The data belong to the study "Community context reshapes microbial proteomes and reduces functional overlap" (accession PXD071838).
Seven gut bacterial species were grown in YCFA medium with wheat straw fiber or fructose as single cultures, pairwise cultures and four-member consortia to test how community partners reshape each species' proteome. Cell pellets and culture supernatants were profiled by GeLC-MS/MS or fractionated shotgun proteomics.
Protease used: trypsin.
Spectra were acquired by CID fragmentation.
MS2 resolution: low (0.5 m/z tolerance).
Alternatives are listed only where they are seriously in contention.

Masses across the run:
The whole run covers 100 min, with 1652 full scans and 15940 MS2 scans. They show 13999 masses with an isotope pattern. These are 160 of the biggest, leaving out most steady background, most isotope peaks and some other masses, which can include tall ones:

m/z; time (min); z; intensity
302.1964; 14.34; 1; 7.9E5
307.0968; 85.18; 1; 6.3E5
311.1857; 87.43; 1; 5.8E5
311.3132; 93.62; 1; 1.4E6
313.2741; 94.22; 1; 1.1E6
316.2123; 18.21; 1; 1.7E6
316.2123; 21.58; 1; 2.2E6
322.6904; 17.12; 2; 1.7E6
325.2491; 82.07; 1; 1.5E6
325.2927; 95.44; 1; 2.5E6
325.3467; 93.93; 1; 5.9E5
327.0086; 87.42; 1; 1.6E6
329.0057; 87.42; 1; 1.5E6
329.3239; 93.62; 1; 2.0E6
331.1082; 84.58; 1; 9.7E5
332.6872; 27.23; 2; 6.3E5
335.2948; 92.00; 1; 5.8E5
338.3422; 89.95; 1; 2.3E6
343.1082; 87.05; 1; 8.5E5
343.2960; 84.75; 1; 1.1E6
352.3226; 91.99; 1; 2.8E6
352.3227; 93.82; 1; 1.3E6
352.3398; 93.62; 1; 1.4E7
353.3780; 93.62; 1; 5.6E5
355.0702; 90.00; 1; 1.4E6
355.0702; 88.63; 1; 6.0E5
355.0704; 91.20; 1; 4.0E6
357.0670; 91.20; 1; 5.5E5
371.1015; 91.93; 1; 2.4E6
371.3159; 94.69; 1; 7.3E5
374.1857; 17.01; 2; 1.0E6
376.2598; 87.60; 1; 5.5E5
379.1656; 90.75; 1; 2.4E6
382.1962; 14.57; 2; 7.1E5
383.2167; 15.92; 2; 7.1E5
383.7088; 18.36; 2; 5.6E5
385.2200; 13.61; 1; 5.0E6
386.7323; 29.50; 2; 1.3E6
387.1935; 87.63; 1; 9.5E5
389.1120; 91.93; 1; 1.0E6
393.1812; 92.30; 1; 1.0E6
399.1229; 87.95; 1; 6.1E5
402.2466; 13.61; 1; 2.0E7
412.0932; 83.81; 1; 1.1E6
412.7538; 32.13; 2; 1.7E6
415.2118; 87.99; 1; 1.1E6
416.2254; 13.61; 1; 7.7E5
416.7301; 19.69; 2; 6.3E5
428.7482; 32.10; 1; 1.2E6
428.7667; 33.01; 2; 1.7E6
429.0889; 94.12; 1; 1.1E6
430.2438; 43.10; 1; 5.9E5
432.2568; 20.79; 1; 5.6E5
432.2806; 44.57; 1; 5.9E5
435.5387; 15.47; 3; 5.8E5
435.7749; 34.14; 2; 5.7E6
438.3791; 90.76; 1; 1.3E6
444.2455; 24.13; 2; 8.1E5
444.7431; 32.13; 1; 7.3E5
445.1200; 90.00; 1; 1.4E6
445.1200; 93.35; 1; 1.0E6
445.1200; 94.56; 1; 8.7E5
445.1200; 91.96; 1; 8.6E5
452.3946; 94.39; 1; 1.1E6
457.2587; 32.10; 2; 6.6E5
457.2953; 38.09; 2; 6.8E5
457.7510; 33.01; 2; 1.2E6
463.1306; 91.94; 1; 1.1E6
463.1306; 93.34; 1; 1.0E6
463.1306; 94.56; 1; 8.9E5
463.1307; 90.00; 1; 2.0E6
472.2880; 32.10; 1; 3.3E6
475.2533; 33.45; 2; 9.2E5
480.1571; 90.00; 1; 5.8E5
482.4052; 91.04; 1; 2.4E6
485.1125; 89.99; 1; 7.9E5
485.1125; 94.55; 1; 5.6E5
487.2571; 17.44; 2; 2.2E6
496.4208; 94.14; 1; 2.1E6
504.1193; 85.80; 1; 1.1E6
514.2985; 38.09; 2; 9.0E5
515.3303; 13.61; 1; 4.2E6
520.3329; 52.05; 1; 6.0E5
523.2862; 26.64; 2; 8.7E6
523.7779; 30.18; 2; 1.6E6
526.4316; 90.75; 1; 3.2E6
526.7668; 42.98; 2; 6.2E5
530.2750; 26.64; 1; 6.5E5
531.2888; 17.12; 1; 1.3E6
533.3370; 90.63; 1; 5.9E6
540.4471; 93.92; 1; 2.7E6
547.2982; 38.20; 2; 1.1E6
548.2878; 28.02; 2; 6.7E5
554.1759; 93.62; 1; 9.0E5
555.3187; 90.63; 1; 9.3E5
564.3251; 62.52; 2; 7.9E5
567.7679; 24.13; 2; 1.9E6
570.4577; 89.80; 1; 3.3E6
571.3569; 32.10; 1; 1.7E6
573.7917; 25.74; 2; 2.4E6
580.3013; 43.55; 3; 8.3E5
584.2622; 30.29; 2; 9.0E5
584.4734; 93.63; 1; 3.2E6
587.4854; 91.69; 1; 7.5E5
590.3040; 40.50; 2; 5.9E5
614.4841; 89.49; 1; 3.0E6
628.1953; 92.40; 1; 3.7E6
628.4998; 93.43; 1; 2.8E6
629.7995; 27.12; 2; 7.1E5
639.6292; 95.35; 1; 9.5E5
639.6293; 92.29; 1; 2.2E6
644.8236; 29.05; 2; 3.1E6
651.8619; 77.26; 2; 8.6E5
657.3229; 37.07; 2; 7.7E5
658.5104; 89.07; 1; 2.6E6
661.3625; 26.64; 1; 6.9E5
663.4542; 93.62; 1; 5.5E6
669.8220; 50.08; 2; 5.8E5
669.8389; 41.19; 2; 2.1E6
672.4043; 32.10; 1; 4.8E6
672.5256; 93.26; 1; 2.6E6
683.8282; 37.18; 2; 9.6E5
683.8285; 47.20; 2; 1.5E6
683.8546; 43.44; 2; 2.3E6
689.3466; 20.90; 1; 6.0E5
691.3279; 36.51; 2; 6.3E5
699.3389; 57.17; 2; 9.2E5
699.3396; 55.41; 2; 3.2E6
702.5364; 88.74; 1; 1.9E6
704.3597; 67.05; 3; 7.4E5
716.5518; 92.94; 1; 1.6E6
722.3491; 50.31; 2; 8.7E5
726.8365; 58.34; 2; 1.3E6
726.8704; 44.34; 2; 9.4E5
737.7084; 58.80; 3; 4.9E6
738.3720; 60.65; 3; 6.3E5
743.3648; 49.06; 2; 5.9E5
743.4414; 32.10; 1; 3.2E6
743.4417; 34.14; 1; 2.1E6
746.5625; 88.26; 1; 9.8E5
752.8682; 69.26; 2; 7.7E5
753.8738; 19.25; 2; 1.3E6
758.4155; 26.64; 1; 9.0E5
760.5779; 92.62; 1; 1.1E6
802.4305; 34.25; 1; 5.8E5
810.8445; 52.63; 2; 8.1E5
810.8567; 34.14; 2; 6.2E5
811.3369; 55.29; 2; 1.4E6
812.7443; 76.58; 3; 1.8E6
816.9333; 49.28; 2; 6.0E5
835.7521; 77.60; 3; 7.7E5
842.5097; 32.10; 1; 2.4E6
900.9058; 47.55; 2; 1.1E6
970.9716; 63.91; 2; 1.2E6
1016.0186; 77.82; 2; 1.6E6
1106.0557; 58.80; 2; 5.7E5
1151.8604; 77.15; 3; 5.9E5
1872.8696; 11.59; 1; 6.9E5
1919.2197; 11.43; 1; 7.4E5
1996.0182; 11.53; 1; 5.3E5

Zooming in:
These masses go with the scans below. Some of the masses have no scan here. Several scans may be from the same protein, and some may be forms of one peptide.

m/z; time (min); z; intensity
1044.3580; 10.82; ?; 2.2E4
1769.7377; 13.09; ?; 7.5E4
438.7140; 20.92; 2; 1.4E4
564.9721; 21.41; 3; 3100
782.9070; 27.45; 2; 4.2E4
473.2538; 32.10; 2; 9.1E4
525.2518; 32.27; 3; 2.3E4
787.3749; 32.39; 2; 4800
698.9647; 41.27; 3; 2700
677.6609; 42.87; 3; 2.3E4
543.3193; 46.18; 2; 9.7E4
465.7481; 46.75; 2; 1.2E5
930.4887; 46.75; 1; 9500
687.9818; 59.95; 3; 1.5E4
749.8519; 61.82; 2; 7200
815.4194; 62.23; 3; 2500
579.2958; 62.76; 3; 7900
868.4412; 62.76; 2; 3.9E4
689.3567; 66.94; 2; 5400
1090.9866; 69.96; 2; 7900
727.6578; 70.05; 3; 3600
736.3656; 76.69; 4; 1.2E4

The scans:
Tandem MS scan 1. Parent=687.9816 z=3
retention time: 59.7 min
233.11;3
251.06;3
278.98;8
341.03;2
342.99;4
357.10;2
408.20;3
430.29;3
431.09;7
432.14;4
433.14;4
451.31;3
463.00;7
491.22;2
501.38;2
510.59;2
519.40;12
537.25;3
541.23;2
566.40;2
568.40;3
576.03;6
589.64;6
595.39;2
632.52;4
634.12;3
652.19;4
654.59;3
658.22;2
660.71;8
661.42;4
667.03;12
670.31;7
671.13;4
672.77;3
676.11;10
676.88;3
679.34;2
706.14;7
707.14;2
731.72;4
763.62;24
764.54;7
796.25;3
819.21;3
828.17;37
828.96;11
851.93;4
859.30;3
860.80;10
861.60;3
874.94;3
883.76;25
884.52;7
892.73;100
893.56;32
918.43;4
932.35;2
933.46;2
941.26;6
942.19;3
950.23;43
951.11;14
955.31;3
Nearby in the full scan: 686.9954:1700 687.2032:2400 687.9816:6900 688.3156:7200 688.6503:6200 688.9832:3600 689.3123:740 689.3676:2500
Fragment ions: 892.73 y(14)^2+; 950.23 y(15)^2+; 828.17 y(13)^2+; 883.76 y(14)-H2O^2+ or y(14)-NH3^2+; 763.62 y(12)^2+; 519.40 y(8)^2+; 278.98 b(2); 632.52 y(10)^2+; 652.19 b(5); 451.31 y(3); 251.06 a(2); 408.20 b(3); 537.25 b(4); 566.40 y(4)
Proposed sequence: YDEEDM(ox)IILTEKDFER [99%]

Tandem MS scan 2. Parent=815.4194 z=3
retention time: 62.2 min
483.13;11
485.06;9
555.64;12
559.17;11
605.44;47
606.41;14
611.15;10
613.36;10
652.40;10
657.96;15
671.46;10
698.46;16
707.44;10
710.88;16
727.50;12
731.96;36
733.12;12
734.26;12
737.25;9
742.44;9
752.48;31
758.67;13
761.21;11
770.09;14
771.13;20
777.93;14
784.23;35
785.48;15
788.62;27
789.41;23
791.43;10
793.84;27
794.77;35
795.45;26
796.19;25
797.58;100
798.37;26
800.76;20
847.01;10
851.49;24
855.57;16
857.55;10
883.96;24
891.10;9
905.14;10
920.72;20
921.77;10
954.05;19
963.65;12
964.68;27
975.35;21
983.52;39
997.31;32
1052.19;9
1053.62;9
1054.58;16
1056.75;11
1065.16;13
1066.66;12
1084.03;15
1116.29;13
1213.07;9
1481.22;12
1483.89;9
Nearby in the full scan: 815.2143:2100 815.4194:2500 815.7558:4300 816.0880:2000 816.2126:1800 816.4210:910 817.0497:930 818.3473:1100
Fragment ions: 797.58 b(16)^2+; 605.44 y(5); 983.52 b(10); 997.31 b(20)^2+; 752.48 y(6); 964.68 y(8); 788.62 b(16)-H2O^2+; 795.45 y(14)^2+; 851.49 y(7); 920.72 b(18)^2+; 855.57 b(9); 606.41 y(5) iso1; 847.01 b(17)^2+; 671.46 b(7)
Proposed sequence: TIQAAADIAQPGDEVIVM(ox)PGIYR [90%]

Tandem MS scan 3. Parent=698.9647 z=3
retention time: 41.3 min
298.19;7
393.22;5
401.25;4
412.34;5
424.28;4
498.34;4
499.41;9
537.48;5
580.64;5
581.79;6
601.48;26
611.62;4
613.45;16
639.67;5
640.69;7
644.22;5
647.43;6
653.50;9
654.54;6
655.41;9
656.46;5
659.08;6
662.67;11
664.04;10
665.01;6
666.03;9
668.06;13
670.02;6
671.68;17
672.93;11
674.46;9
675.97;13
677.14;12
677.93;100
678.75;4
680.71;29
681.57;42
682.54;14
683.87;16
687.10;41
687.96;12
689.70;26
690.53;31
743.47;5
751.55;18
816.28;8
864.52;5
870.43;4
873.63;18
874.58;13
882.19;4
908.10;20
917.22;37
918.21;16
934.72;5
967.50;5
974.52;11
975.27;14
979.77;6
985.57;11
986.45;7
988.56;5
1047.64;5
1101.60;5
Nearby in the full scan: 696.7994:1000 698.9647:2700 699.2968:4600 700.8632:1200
Fragment ions: 677.93 y(11)-H2O^2+; 687.10 y(11)^2+; 917.22 y(15)^2+; 908.10 y(15)-H2O^2+; 873.63 y(14)^2+; 751.55 y(12)^2+; 613.45 y(10)^2+ or y(5)-H2O; 975.27 b(16)^2+ or y(8); 974.52 y(16)^2+; 816.28 y(13)^2+; 870.43 b(7)
Proposed sequence: M(ox)DSDEEFSYDTQLQDKK [99%]

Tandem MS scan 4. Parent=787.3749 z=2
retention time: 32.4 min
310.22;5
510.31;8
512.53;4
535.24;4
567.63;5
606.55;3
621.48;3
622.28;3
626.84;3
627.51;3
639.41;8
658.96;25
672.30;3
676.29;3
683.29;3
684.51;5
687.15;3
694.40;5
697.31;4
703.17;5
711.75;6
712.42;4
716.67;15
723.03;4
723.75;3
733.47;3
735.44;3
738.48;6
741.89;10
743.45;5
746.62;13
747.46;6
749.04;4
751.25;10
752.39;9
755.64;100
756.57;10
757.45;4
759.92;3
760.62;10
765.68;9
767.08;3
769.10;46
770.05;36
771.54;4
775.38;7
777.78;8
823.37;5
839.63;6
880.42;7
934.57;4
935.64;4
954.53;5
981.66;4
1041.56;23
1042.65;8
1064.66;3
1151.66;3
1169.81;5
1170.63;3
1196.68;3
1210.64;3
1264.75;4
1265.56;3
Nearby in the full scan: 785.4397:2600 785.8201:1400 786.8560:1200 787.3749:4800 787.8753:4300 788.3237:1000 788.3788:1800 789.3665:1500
Fragment ions: 658.96 y(11)^2+; 1041.56 y(9); 716.67 y(12)^2+; 510.31 y(4); 1042.65 y(9) iso1; 639.41 y(5); 738.48 y(6); 839.63 y(7); 954.53 y(8); 310.22 y(2); 1264.75 b(12); 622.28 y(5)-NH3; 1265.56 b(12) iso1; 1064.66 b(10); 735.44 b(7)
Proposed sequence: AADM(ox)KSDTVESLYK [99%]

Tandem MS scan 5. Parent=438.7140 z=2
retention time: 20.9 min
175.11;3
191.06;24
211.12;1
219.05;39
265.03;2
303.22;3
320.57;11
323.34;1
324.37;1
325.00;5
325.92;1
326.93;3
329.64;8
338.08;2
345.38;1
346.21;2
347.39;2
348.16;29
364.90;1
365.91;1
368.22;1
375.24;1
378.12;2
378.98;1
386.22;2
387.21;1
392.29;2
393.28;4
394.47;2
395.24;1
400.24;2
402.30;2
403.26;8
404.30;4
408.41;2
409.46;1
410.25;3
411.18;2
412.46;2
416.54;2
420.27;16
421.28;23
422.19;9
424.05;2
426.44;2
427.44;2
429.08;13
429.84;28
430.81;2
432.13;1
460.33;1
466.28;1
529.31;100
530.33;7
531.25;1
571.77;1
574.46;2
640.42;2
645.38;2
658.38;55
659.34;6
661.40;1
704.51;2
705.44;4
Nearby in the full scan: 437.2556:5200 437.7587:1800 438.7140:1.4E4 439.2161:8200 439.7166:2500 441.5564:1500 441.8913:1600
Fragment ions: 529.31 y(4); 658.38 y(5); 219.05 b(2); 348.16 b(3); 429.84 parent-H2O^2+; 191.06 a(2); 403.26 y(6)^2+; 329.64 y(5)^2+; 530.33 y(4) iso1; 659.34 y(5) iso1; 303.22 y(2); 175.11 y(1)
Proposed sequence: AFEPEQR [99%]

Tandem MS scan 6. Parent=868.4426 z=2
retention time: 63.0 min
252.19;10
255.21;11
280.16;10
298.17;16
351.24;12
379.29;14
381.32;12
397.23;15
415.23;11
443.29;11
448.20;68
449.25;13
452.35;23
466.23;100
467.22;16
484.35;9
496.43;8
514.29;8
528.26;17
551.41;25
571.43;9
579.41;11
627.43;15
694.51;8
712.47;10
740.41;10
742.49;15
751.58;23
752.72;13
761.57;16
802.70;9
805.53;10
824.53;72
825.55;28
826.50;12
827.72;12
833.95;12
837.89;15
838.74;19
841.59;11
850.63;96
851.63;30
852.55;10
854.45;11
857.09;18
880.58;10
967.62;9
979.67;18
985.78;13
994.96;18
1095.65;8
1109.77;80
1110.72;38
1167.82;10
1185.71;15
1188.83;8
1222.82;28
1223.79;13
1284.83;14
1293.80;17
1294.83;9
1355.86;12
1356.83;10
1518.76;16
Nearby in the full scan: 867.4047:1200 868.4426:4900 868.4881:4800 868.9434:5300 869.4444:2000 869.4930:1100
Fragment ions: 1109.77 y(10); 1110.72 y(10) iso1; 1222.82 y(11); 551.41 y(5); 751.58 y(7); 452.35 y(4); 1293.80 y(12); 761.57 y(14)^2+; 1518.76 b(14); 1185.71 b(11); 627.43 b(6); 742.49 b(7); 1284.83 b(12); 1223.79 y(11) iso1; 752.72 y(7) iso1; 1355.86 b(13); 381.32 y(3); 443.29 b(4); 1356.83 b(13) iso1; 880.58 y(8); 967.62 b(9)-H2O; 1294.83 y(12) iso1; 496.43 b(5)-H2O; 514.29 b(5)
Proposed sequence: VDVEALDNESLVAYAK [99%]

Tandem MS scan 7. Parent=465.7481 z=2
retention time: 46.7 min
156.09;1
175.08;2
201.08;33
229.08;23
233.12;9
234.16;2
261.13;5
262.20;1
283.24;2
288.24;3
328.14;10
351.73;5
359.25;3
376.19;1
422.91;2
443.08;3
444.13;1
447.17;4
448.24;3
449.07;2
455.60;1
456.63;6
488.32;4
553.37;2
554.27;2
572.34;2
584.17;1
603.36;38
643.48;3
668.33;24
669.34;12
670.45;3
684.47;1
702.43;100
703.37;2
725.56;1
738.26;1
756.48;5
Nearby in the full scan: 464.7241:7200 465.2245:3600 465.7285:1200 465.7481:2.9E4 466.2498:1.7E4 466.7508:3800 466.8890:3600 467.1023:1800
Fragment ions: 702.43 y(6); 603.36 y(5); 201.08 a(2); 229.08 b(2); 328.14 b(3); 351.73 y(6)^2+; 756.48 b(7); 488.32 y(4); 288.24 y(2); 443.08 b(4); 359.25 y(3); 643.48 b(6); 175.08 y(1); 572.34 b(5); 703.37 y(6) iso1; 444.13 b(4) iso1
Proposed sequence: DIVDEAIR [99%]

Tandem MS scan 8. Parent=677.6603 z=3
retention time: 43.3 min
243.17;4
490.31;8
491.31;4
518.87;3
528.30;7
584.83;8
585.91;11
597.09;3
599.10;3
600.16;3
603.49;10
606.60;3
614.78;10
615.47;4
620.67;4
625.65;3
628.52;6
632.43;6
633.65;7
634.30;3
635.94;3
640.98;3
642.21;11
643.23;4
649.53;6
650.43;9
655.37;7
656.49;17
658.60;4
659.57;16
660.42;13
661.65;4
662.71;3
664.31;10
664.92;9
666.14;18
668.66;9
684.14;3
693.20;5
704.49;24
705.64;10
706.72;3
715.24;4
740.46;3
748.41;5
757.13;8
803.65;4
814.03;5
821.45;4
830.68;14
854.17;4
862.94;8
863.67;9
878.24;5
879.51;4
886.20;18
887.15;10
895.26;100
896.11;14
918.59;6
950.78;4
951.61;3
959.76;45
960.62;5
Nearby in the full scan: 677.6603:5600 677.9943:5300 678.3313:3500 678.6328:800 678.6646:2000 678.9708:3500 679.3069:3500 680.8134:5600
Fragment ions: 895.26 y(15)^2+; 959.76 y(16)^2+; 704.49 y(6); 886.20 y(15)-H2O^2+; 830.68 y(14)^2+; 585.91 y(10)^2+; 642.21 y(11)^2+; 614.78 b(10)^2+; 705.64 y(6) iso1; 603.49 y(5); 664.31 b(11)^2+; 757.13 y(13)^2+; 490.31 y(4); 528.30 y(9)^2+; 918.59 y(8); 748.41 b(6); 243.17 b(2); 803.65 y(7); 879.51 b(15)^2+
Proposed sequence: IEEM(ox)QTIDHDVTISEVR [99%]

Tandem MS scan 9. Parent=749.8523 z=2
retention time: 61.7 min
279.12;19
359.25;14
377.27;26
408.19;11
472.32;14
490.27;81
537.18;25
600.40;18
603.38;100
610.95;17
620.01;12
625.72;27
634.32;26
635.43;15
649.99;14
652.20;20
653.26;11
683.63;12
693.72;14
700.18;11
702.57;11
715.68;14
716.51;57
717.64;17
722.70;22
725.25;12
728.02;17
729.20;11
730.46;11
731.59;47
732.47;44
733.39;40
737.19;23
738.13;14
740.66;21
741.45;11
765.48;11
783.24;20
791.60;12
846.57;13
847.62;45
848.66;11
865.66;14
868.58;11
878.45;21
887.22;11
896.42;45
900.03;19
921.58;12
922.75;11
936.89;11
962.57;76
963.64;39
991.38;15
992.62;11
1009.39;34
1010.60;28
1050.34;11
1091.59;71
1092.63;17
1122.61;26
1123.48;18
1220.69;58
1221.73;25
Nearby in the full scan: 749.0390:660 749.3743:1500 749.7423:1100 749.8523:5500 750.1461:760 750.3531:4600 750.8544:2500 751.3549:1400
Against scan 1, the neutral mass is about 563.23 Da lighter. Recurring here: scan 1's b(2), b(3), b(4) and b(5). Shifted by that mass, divided by the ion's charge: that scan's y(14)^2+ to 610.95 (y(10)^2+ here).
Fragment ions: 603.38 y(5); 490.27 y(4); 962.57 y(8); 1091.59 y(9); 1220.69 y(10); 716.51 y(6); 847.62 y(7); 896.42 b(7); 963.64 y(8) iso1; 1009.39 b(8); 634.32 b(5)-H2O; 377.27 y(3); 1122.61 b(9); 537.18 b(4); 1221.73 y(10) iso1; 878.45 b(7)-H2O; 652.20 b(5); 783.24 b(6); 279.12 b(2); 1123.48 b(9) iso1; 1092.63 y(9) iso1; 717.64 y(6) iso1; 610.95 y(10)^2+; 991.38 b(8)-H2O; 472.32 y(4)-H2O; 408.19 b(3); 653.26 b(5) iso1; 848.66 y(7) iso1
Proposed sequence: YDEEDMIILTEK [99%]

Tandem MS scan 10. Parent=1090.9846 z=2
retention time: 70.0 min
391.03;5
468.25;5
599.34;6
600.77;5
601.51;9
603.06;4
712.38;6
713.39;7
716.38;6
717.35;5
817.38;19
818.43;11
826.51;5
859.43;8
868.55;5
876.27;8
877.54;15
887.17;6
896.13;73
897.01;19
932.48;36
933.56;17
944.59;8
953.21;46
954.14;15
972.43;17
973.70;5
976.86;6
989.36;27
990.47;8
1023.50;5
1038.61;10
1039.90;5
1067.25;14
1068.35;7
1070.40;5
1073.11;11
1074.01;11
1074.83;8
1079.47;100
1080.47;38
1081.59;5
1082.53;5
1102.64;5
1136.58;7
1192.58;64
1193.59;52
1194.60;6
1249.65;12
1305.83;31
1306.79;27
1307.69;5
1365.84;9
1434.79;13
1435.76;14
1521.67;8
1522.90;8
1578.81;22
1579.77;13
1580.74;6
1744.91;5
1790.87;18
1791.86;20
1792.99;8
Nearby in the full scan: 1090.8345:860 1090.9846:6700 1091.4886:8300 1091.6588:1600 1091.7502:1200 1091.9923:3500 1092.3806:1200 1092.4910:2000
Fragment ions: 1079.47 y(9); 896.13 y(16)^2+; 1192.58 y(10); 1193.59 y(10) iso1; 953.21 y(17)^2+; 1080.47 y(9) iso1; 932.48 y(8); 1305.83 y(11); 989.36 b(9); 1306.79 y(11) iso1; 1578.81 y(14); 1791.86 y(16) iso1; 817.38 y(7); 1790.87 y(16); 972.43 b(9)-NH3; 933.56 y(8) iso1; 1435.76 y(12) iso1; 1434.79 y(12); 1579.77 y(14) iso1; 1249.65 b(11); 818.43 y(7) iso1; 601.51 y(5); 859.43 b(8)-NH3; 990.47 b(9) iso1; 876.27 b(8); 1521.67 y(13); 1580.74 b(14); 887.17 y(16)-H2O^2+; 716.38 y(6); 1102.64 b(10)
Proposed sequence: FENPDGSEIIFDTDYYGAK [99%]

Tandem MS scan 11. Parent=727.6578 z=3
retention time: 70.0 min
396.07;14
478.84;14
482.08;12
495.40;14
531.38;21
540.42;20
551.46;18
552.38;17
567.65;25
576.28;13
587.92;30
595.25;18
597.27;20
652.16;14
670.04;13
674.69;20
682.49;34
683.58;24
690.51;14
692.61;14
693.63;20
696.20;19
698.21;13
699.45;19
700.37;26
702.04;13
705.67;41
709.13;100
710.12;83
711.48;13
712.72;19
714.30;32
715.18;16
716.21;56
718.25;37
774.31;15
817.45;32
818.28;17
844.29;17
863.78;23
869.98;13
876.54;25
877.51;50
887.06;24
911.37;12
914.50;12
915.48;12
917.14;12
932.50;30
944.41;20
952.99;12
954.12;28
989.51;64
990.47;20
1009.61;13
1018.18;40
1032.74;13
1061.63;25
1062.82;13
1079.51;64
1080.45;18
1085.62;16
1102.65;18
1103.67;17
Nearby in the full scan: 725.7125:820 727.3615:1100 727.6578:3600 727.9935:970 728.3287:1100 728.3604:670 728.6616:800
Same neutral mass as scan 10, in a different charge state and at about the same time. Shared peaks include scan 10's b(9), b(10), y(6), y(7), y(8), y(9) and y(17)^2+.
Fragment ions: 1079.51 y(9); 989.51 b(9); 716.21 y(6); 1018.18 b(18)^2+; 718.25 y(12)^2+; 817.45 y(7); 932.50 y(8); 954.12 b(16)^2+; 990.47 b(9) iso1; 540.42 y(9)^2+; 1102.65 b(10); 1080.45 y(9) iso1; 818.28 y(7) iso1; 495.40 b(9)^2+; 915.48 y(8)-NH3; 914.50 y(8)-H2O; 952.99 y(17)^2+
Proposed sequence: FENPDGSEIIFDTDYYGAK [90%]

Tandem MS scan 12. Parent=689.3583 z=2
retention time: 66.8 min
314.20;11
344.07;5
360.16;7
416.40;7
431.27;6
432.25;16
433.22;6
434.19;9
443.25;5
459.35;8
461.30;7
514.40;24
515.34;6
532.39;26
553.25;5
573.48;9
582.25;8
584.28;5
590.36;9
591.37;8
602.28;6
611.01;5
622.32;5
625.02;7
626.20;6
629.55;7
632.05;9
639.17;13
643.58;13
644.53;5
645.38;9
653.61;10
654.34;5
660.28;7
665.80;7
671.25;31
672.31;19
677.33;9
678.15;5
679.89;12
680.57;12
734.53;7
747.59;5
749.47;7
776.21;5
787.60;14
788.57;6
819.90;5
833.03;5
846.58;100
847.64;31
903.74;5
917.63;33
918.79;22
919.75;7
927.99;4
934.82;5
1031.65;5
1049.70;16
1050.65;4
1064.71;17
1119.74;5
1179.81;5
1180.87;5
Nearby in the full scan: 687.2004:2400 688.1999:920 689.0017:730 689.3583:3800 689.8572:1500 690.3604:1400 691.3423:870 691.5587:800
Fragment ions: 846.58 y(8); 917.63 y(9); 847.64 y(8) iso1; 532.39 b(5); 514.40 y(5)-NH3 or b(5)-H2O; 918.79 y(9) iso1; 1064.71 y(10); 639.17 y(12)^2+; 680.57 parent-H2O^2+; 314.20 b(3); 590.36 y(11)^2+; 459.35 y(9)^2+; 416.40 y(4); 749.47 y(7); 461.30 b(4); 443.25 b(4)-H2O; 1179.81 y(11); 1180.87 y(11) iso1
Proposed sequence: TPDFAPFADGVIK [99%]

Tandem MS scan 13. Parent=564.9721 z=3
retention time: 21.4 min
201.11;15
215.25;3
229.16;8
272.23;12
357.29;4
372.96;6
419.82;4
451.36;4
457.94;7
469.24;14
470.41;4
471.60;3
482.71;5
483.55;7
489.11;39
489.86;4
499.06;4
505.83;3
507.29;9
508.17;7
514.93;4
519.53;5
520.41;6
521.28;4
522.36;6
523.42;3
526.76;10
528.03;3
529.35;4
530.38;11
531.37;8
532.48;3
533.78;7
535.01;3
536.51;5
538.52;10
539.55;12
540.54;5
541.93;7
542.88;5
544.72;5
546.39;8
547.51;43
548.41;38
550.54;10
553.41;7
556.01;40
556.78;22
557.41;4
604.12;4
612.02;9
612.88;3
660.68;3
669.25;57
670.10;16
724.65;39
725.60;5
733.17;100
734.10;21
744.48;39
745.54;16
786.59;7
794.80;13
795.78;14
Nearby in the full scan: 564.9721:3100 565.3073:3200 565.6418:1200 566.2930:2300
Fragment ions: 733.17 y(13)^2+; 669.25 y(12)^2+; 547.51 y(10)^2+; 489.11 y(13)^3+; 201.11 a(2); 469.24 y(4); 526.76 y(14)^3+; 612.02 y(11)^2+; 229.16 b(2); 357.29 b(3); 470.41 y(4) iso1
Proposed sequence: DIQNQQQVQAAPPKK [99%]

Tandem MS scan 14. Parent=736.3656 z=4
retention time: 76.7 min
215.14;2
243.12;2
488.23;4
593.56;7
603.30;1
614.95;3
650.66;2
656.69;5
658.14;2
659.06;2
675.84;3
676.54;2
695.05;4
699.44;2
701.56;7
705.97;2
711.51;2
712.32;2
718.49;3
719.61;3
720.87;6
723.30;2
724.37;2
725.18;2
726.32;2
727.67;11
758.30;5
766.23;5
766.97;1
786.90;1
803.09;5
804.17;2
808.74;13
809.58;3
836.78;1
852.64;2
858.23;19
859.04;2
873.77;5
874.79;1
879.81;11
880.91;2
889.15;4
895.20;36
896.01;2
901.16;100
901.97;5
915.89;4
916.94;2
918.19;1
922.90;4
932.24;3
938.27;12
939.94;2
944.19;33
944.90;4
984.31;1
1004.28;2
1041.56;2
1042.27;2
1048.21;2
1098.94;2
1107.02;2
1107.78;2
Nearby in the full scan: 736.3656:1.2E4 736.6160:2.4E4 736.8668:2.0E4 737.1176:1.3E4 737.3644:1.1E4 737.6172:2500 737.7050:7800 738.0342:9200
Against scan 8, the neutral mass is about 911.47 Da heavier. Recurring here: that scan's b(2), b(10)^2+ and b(15)^2+.
Fragment ions: 901.16 y(23)^3+; 895.20 y(23)-H2O^3+ or y(23)-NH3^3+; 944.19 y(24)^3+; 858.23 y(15)^2+; 808.74 y(14)^2+; 938.27 y(24)-NH3^3+ or y(24)-H2O^3+; 879.81 b(15)^2+; 593.56 y(10)^2+; 701.56 y(12)^2+; 766.23 y(20)^3+; 488.23 y(4); 614.95 b(10)^2+; 243.12 b(2)
Proposed sequence: IEEM(ox)QTIDHDVTISEVRDIVDEAIR [99%]

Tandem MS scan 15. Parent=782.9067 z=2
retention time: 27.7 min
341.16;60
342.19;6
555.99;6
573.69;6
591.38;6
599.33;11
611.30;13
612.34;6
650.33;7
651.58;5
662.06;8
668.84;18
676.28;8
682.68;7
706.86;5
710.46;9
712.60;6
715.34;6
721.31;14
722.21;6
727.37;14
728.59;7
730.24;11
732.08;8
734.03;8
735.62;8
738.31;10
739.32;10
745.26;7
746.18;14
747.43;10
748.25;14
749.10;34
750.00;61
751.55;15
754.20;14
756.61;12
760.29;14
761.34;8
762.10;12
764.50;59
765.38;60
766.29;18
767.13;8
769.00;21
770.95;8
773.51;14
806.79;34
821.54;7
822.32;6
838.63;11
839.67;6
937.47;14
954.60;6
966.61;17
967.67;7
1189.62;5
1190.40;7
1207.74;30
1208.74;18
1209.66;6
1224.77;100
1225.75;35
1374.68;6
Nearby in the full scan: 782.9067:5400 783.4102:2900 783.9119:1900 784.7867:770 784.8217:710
Fragment ions: 1224.77 b(11); 341.16 y(3); 1225.75 b(11) iso1; 1207.74 b(11)-NH3; 668.84 y(12)^2+; 966.61 y(9); 727.37 b(6); 937.47 b(8)-NH3; 611.30 y(6); 838.63 y(8); 599.33 b(5); 710.46 y(7); 821.54 y(8)-NH3; 967.67 y(9) iso1; 839.67 y(8) iso1; 612.34 y(6) iso1; 954.60 b(8)
Proposed sequence: DIQNQQQVQAAPPK [99%]

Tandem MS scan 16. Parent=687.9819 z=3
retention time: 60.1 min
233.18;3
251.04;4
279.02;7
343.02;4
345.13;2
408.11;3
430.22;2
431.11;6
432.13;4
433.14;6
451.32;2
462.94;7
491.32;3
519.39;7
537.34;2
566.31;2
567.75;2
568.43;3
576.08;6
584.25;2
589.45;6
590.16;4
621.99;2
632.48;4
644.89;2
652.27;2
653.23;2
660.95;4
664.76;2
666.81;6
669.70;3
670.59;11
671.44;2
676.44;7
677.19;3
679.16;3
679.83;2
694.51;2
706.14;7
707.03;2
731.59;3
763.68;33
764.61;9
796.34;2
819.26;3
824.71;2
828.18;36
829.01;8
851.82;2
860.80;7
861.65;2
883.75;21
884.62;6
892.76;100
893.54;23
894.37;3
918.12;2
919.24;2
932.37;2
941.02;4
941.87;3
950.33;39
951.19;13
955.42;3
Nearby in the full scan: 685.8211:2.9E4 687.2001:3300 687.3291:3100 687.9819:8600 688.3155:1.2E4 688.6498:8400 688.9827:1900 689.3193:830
Same precursor as scan 1 and at about the same time. The peaks in common include that scan's b(2), b(3), y(4), y(10)^2+, y(12)^2+, y(13)^2+, y(14)^2+ and y(15)^2+.
Fragment ions: 892.76 y(14)^2+; 950.33 y(15)^2+; 828.18 y(13)^2+; 763.68 y(12)^2+; 883.75 y(14)-H2O^2+ or y(14)-NH3^2+; 279.02 b(2); 251.04 a(2); 632.48 y(10)^2+; 408.11 b(3); 566.31 y(4)
Proposed sequence: YDEEDM(ox)IILTEKDFER [99%]

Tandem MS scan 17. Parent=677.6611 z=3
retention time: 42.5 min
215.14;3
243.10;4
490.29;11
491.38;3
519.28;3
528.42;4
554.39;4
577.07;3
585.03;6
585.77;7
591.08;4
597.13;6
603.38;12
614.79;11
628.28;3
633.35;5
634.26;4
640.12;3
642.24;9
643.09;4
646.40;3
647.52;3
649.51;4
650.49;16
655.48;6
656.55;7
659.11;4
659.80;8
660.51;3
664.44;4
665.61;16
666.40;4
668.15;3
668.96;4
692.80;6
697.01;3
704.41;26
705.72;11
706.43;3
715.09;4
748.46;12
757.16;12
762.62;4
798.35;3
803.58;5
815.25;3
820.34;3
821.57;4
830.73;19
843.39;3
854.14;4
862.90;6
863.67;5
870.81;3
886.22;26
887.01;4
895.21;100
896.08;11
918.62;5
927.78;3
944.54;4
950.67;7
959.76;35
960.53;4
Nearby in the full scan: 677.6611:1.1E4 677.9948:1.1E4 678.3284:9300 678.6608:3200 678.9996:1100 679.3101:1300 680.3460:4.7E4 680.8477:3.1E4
Same precursor as scan 8. The peaks in common include that scan's y(8), y(9)^2+, y(10)^2+, y(11)^2+, y(13)^2+, y(14)^2+, y(15)^2+ and y(16)^2+.
Fragment ions: 895.21 y(15)^2+; 959.76 y(16)^2+; 704.41 y(6); 886.22 y(15)-H2O^2+; 830.73 y(14)^2+; 757.16 y(13)^2+; 603.38 y(5); 748.46 b(6); 490.29 y(4); 705.72 b(12)-H2O^2+; 614.79 b(10)^2+; 642.24 y(11)^2+; 585.77 y(10)^2+; 803.58 y(7); 918.62 y(8); 664.44 b(11)^2+; 243.10 b(2); 528.42 y(9)^2+; 843.39 b(7)-H2O; 519.28 b(4); 215.14 a(2); 491.38 y(4) iso1
Proposed sequence: IEEM(ox)QTIDHDVTISEVR [99%]

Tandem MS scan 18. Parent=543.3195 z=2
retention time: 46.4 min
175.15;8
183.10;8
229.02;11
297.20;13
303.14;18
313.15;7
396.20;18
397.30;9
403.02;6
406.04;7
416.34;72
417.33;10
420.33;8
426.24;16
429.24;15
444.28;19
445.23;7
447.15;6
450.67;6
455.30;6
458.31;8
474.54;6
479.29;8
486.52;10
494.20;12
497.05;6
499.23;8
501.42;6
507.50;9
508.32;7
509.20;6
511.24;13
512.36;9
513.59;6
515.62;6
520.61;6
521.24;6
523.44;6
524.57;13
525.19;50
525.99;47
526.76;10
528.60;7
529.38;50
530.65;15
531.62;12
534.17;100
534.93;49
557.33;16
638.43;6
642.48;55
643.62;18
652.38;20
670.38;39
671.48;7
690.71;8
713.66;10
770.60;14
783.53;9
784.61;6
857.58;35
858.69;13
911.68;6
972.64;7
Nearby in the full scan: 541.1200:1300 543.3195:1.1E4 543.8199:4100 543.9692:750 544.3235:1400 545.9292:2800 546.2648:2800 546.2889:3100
Fragment ions: 534.17 parent-H2O^2+; 416.34 y(3); 642.48 y(5); 529.38 y(4); 670.38 b(7); 857.58 y(8); 652.38 b(7)-H2O; 444.28 b(5); 643.62 y(5) iso1; 303.14 y(2); 557.33 b(6); 426.24 b(5)-H2O; 429.24 y(8)^2+; 770.60 y(7); 858.69 y(8) iso1; 229.02 b(2); 713.66 y(6); 417.33 y(3) iso1; 783.53 b(8); 420.33 y(8)-H2O^2+; 175.15 y(1); 445.23 b(5) iso1; 972.64 y(9); 671.48 b(7) iso1; 911.68 b(9); 784.61 b(8) iso1
Proposed sequence: LDSGALIIQR [99%]

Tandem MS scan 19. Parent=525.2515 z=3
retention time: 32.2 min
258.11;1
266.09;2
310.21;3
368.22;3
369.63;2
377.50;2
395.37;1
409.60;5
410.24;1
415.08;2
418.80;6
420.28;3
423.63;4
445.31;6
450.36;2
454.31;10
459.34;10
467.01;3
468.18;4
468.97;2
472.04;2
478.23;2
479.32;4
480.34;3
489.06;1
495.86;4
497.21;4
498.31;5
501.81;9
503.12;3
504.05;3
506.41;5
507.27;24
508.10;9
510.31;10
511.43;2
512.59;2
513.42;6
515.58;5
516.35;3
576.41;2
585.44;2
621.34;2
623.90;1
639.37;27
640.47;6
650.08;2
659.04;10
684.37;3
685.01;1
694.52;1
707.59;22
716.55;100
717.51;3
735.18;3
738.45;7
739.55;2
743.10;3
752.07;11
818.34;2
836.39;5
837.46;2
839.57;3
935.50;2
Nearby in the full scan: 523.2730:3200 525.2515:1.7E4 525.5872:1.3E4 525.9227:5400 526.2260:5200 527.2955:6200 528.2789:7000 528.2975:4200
The same neutral mass as scan 4, at another charge and at about the same time. Recurring here: that scan's y(2), y(4), y(5), y(6), y(7), y(11)^2+ and y(12)^2+.
Fragment ions: 716.55 y(12)^2+; 639.37 y(5); 707.59 y(12)-H2O^2+; 752.07 y(13)^2+; 659.04 y(11)^2+; 459.34 b(9)-H2O^2+; 510.31 y(4); 501.81 y(13)^3+; 738.45 y(6); 418.80 b(8)^2+; 640.47 y(5) iso1; 836.39 b(8); 310.21 y(2); 368.22 b(7)^2+; 839.57 y(7); 420.28 y(7)^2+; 511.43 y(4) iso1; 818.34 b(8)-H2O; 935.50 b(9); 739.55 y(6) iso1; 837.46 b(8) iso1
Proposed sequence: AADM(ox)KSDTVESLYK [99%]

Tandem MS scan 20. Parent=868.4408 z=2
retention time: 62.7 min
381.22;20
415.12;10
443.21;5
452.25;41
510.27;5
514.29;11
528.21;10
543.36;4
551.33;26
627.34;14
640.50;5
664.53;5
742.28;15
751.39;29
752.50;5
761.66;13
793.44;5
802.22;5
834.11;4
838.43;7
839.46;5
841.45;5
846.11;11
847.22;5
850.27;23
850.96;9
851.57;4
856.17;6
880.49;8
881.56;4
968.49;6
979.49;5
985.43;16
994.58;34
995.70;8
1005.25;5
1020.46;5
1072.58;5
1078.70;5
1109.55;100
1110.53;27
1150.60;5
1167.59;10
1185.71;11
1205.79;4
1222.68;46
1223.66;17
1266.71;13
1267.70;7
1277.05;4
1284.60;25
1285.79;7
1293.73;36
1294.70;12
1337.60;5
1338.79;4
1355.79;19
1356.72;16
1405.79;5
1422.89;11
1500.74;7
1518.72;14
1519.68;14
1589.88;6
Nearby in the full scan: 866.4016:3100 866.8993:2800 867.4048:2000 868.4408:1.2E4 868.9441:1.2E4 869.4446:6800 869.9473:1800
Same precursor as scan 6 and at about the same time. Recurring here: that scan's y(4), y(5), y(7), y(8), y(10), y(11), y(12) and y(14)^2+.
Fragment ions: 1109.55 y(10); 1222.68 y(11); 452.25 y(4); 1293.73 y(12); 994.58 y(9); 751.39 y(7); 1110.53 y(10) iso1; 551.33 y(5); 1284.60 b(12); 381.22 y(3); 1355.79 b(13); 1223.66 y(11) iso1; 985.43 b(9); 1356.72 b(13) iso1; 742.28 b(7); 1519.68 b(14) iso1; 627.34 b(6); 1518.72 b(14); 761.66 y(14)^2+; 1266.71 b(12)-H2O; 1294.70 y(12) iso1; 1185.71 b(11); 1422.89 y(13); 514.29 b(5); 1167.59 b(11)-H2O; 880.49 y(8); 995.70 y(9) iso1; 838.43 b(8)-H2O; 1285.79 b(12) iso1; 1500.74 b(14)-H2O; 1589.88 b(15); 968.49 b(9)-NH3; 752.50 y(7) iso1; 443.21 b(4); 1337.60 b(13)-H2O; 1405.79 y(13)-NH3; 664.53 y(6); 1072.58 b(10); 881.56 y(8) iso1
Proposed sequence: VDVEALDNESLVAYAK [99%]

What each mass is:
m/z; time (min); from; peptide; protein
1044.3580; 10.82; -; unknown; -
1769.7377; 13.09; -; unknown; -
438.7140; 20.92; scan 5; AFEPEQR; Right handed beta helix region (A0A1M6G2F1)
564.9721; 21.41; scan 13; DIQNQQQVQAAPPKK; Zinc-ribbon domain-containing protein (A0A1M6AQR2)
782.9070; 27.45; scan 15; DIQNQQQVQAAPPK; Zinc-ribbon domain-containing protein (A0A1M6AQR2)
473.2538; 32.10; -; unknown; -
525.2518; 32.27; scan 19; AADM(ox)KSDTVESLYK; Uncharacterized protein (A0A1M5ZNI9)
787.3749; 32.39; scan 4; AADM(ox)KSDTVESLYK; Uncharacterized protein (A0A1M5ZNI9)
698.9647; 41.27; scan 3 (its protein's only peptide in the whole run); M(ox)DSDEEFSYDTQLQDKK; Glycosyl transferase family 2 (A0A1M6EU48) (rests on one peptide)
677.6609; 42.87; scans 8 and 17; IEEM(ox)QTIDHDVTISEVR; Uncharacterized protein (A0A1M5ZNI9)
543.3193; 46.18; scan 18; LDSGALIIQR; Uncharacterized protein (A0A1M5ZNI9)
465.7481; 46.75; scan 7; DIVDEAIR; Uncharacterized protein (A0A1M5ZNI9)
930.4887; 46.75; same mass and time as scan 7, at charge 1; DIVDEAIR; Uncharacterized protein (A0A1M5ZNI9)
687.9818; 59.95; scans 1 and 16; YDEEDM(ox)IILTEKDFER; Uncharacterized protein (A0A1M5ZNI9)
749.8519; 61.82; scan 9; YDEEDMIILTEK; Uncharacterized protein (A0A1M5ZNI9)
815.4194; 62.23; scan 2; TIQAAADIAQPGDEVIVM(ox)PGIYR; Right handed beta helix region (A0A1M6G2F1)
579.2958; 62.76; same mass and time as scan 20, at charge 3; VDVEALDNESLVAYAK; Uncharacterized protein (A0A1M5ZNI9)
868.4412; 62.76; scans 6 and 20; VDVEALDNESLVAYAK; Uncharacterized protein (A0A1M5ZNI9)
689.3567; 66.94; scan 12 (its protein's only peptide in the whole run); TPDFAPFADGVIK; aspS (rests on one peptide)
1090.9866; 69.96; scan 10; FENPDGSEIIFDTDYYGAK; Right handed beta helix region (A0A1M6G2F1)
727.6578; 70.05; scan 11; FENPDGSEIIFDTDYYGAK; Right handed beta helix region (A0A1M6G2F1)
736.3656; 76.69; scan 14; IEEM(ox)QTIDHDVTISEVRDIVDEAIR; Uncharacterized protein (A0A1M5ZNI9)

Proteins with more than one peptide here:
- Scans 1, 4, 6, 7, 8, 9, 14, 16, 17, 18, 19 and 20: 8 peptides of Uncharacterized protein (SAMN02745229_02497, A0A1M5ZNI9, Butyrivibrio fibrisolvens). These scans cover residues 1065-1088, 1126-1141, 1163-1187 and 1206-1221 of its 1225 residues.
- Scans 2, 5, 10 and 11: 3 peptides of Right handed beta helix region (SAMN02745229_04014, A0A1M6G2F1, Butyrivibrio fibrisolvens). These scans cover residues 25-47 and 619-644 of its 671 residues.
- Scans 13 and 15: 2 peptides of Zinc-ribbon domain-containing protein (SAMN02745229_02999, A0A1M6AQR2, Butyrivibrio fibrisolvens). These scans cover residues 5-19 of its 412 residues.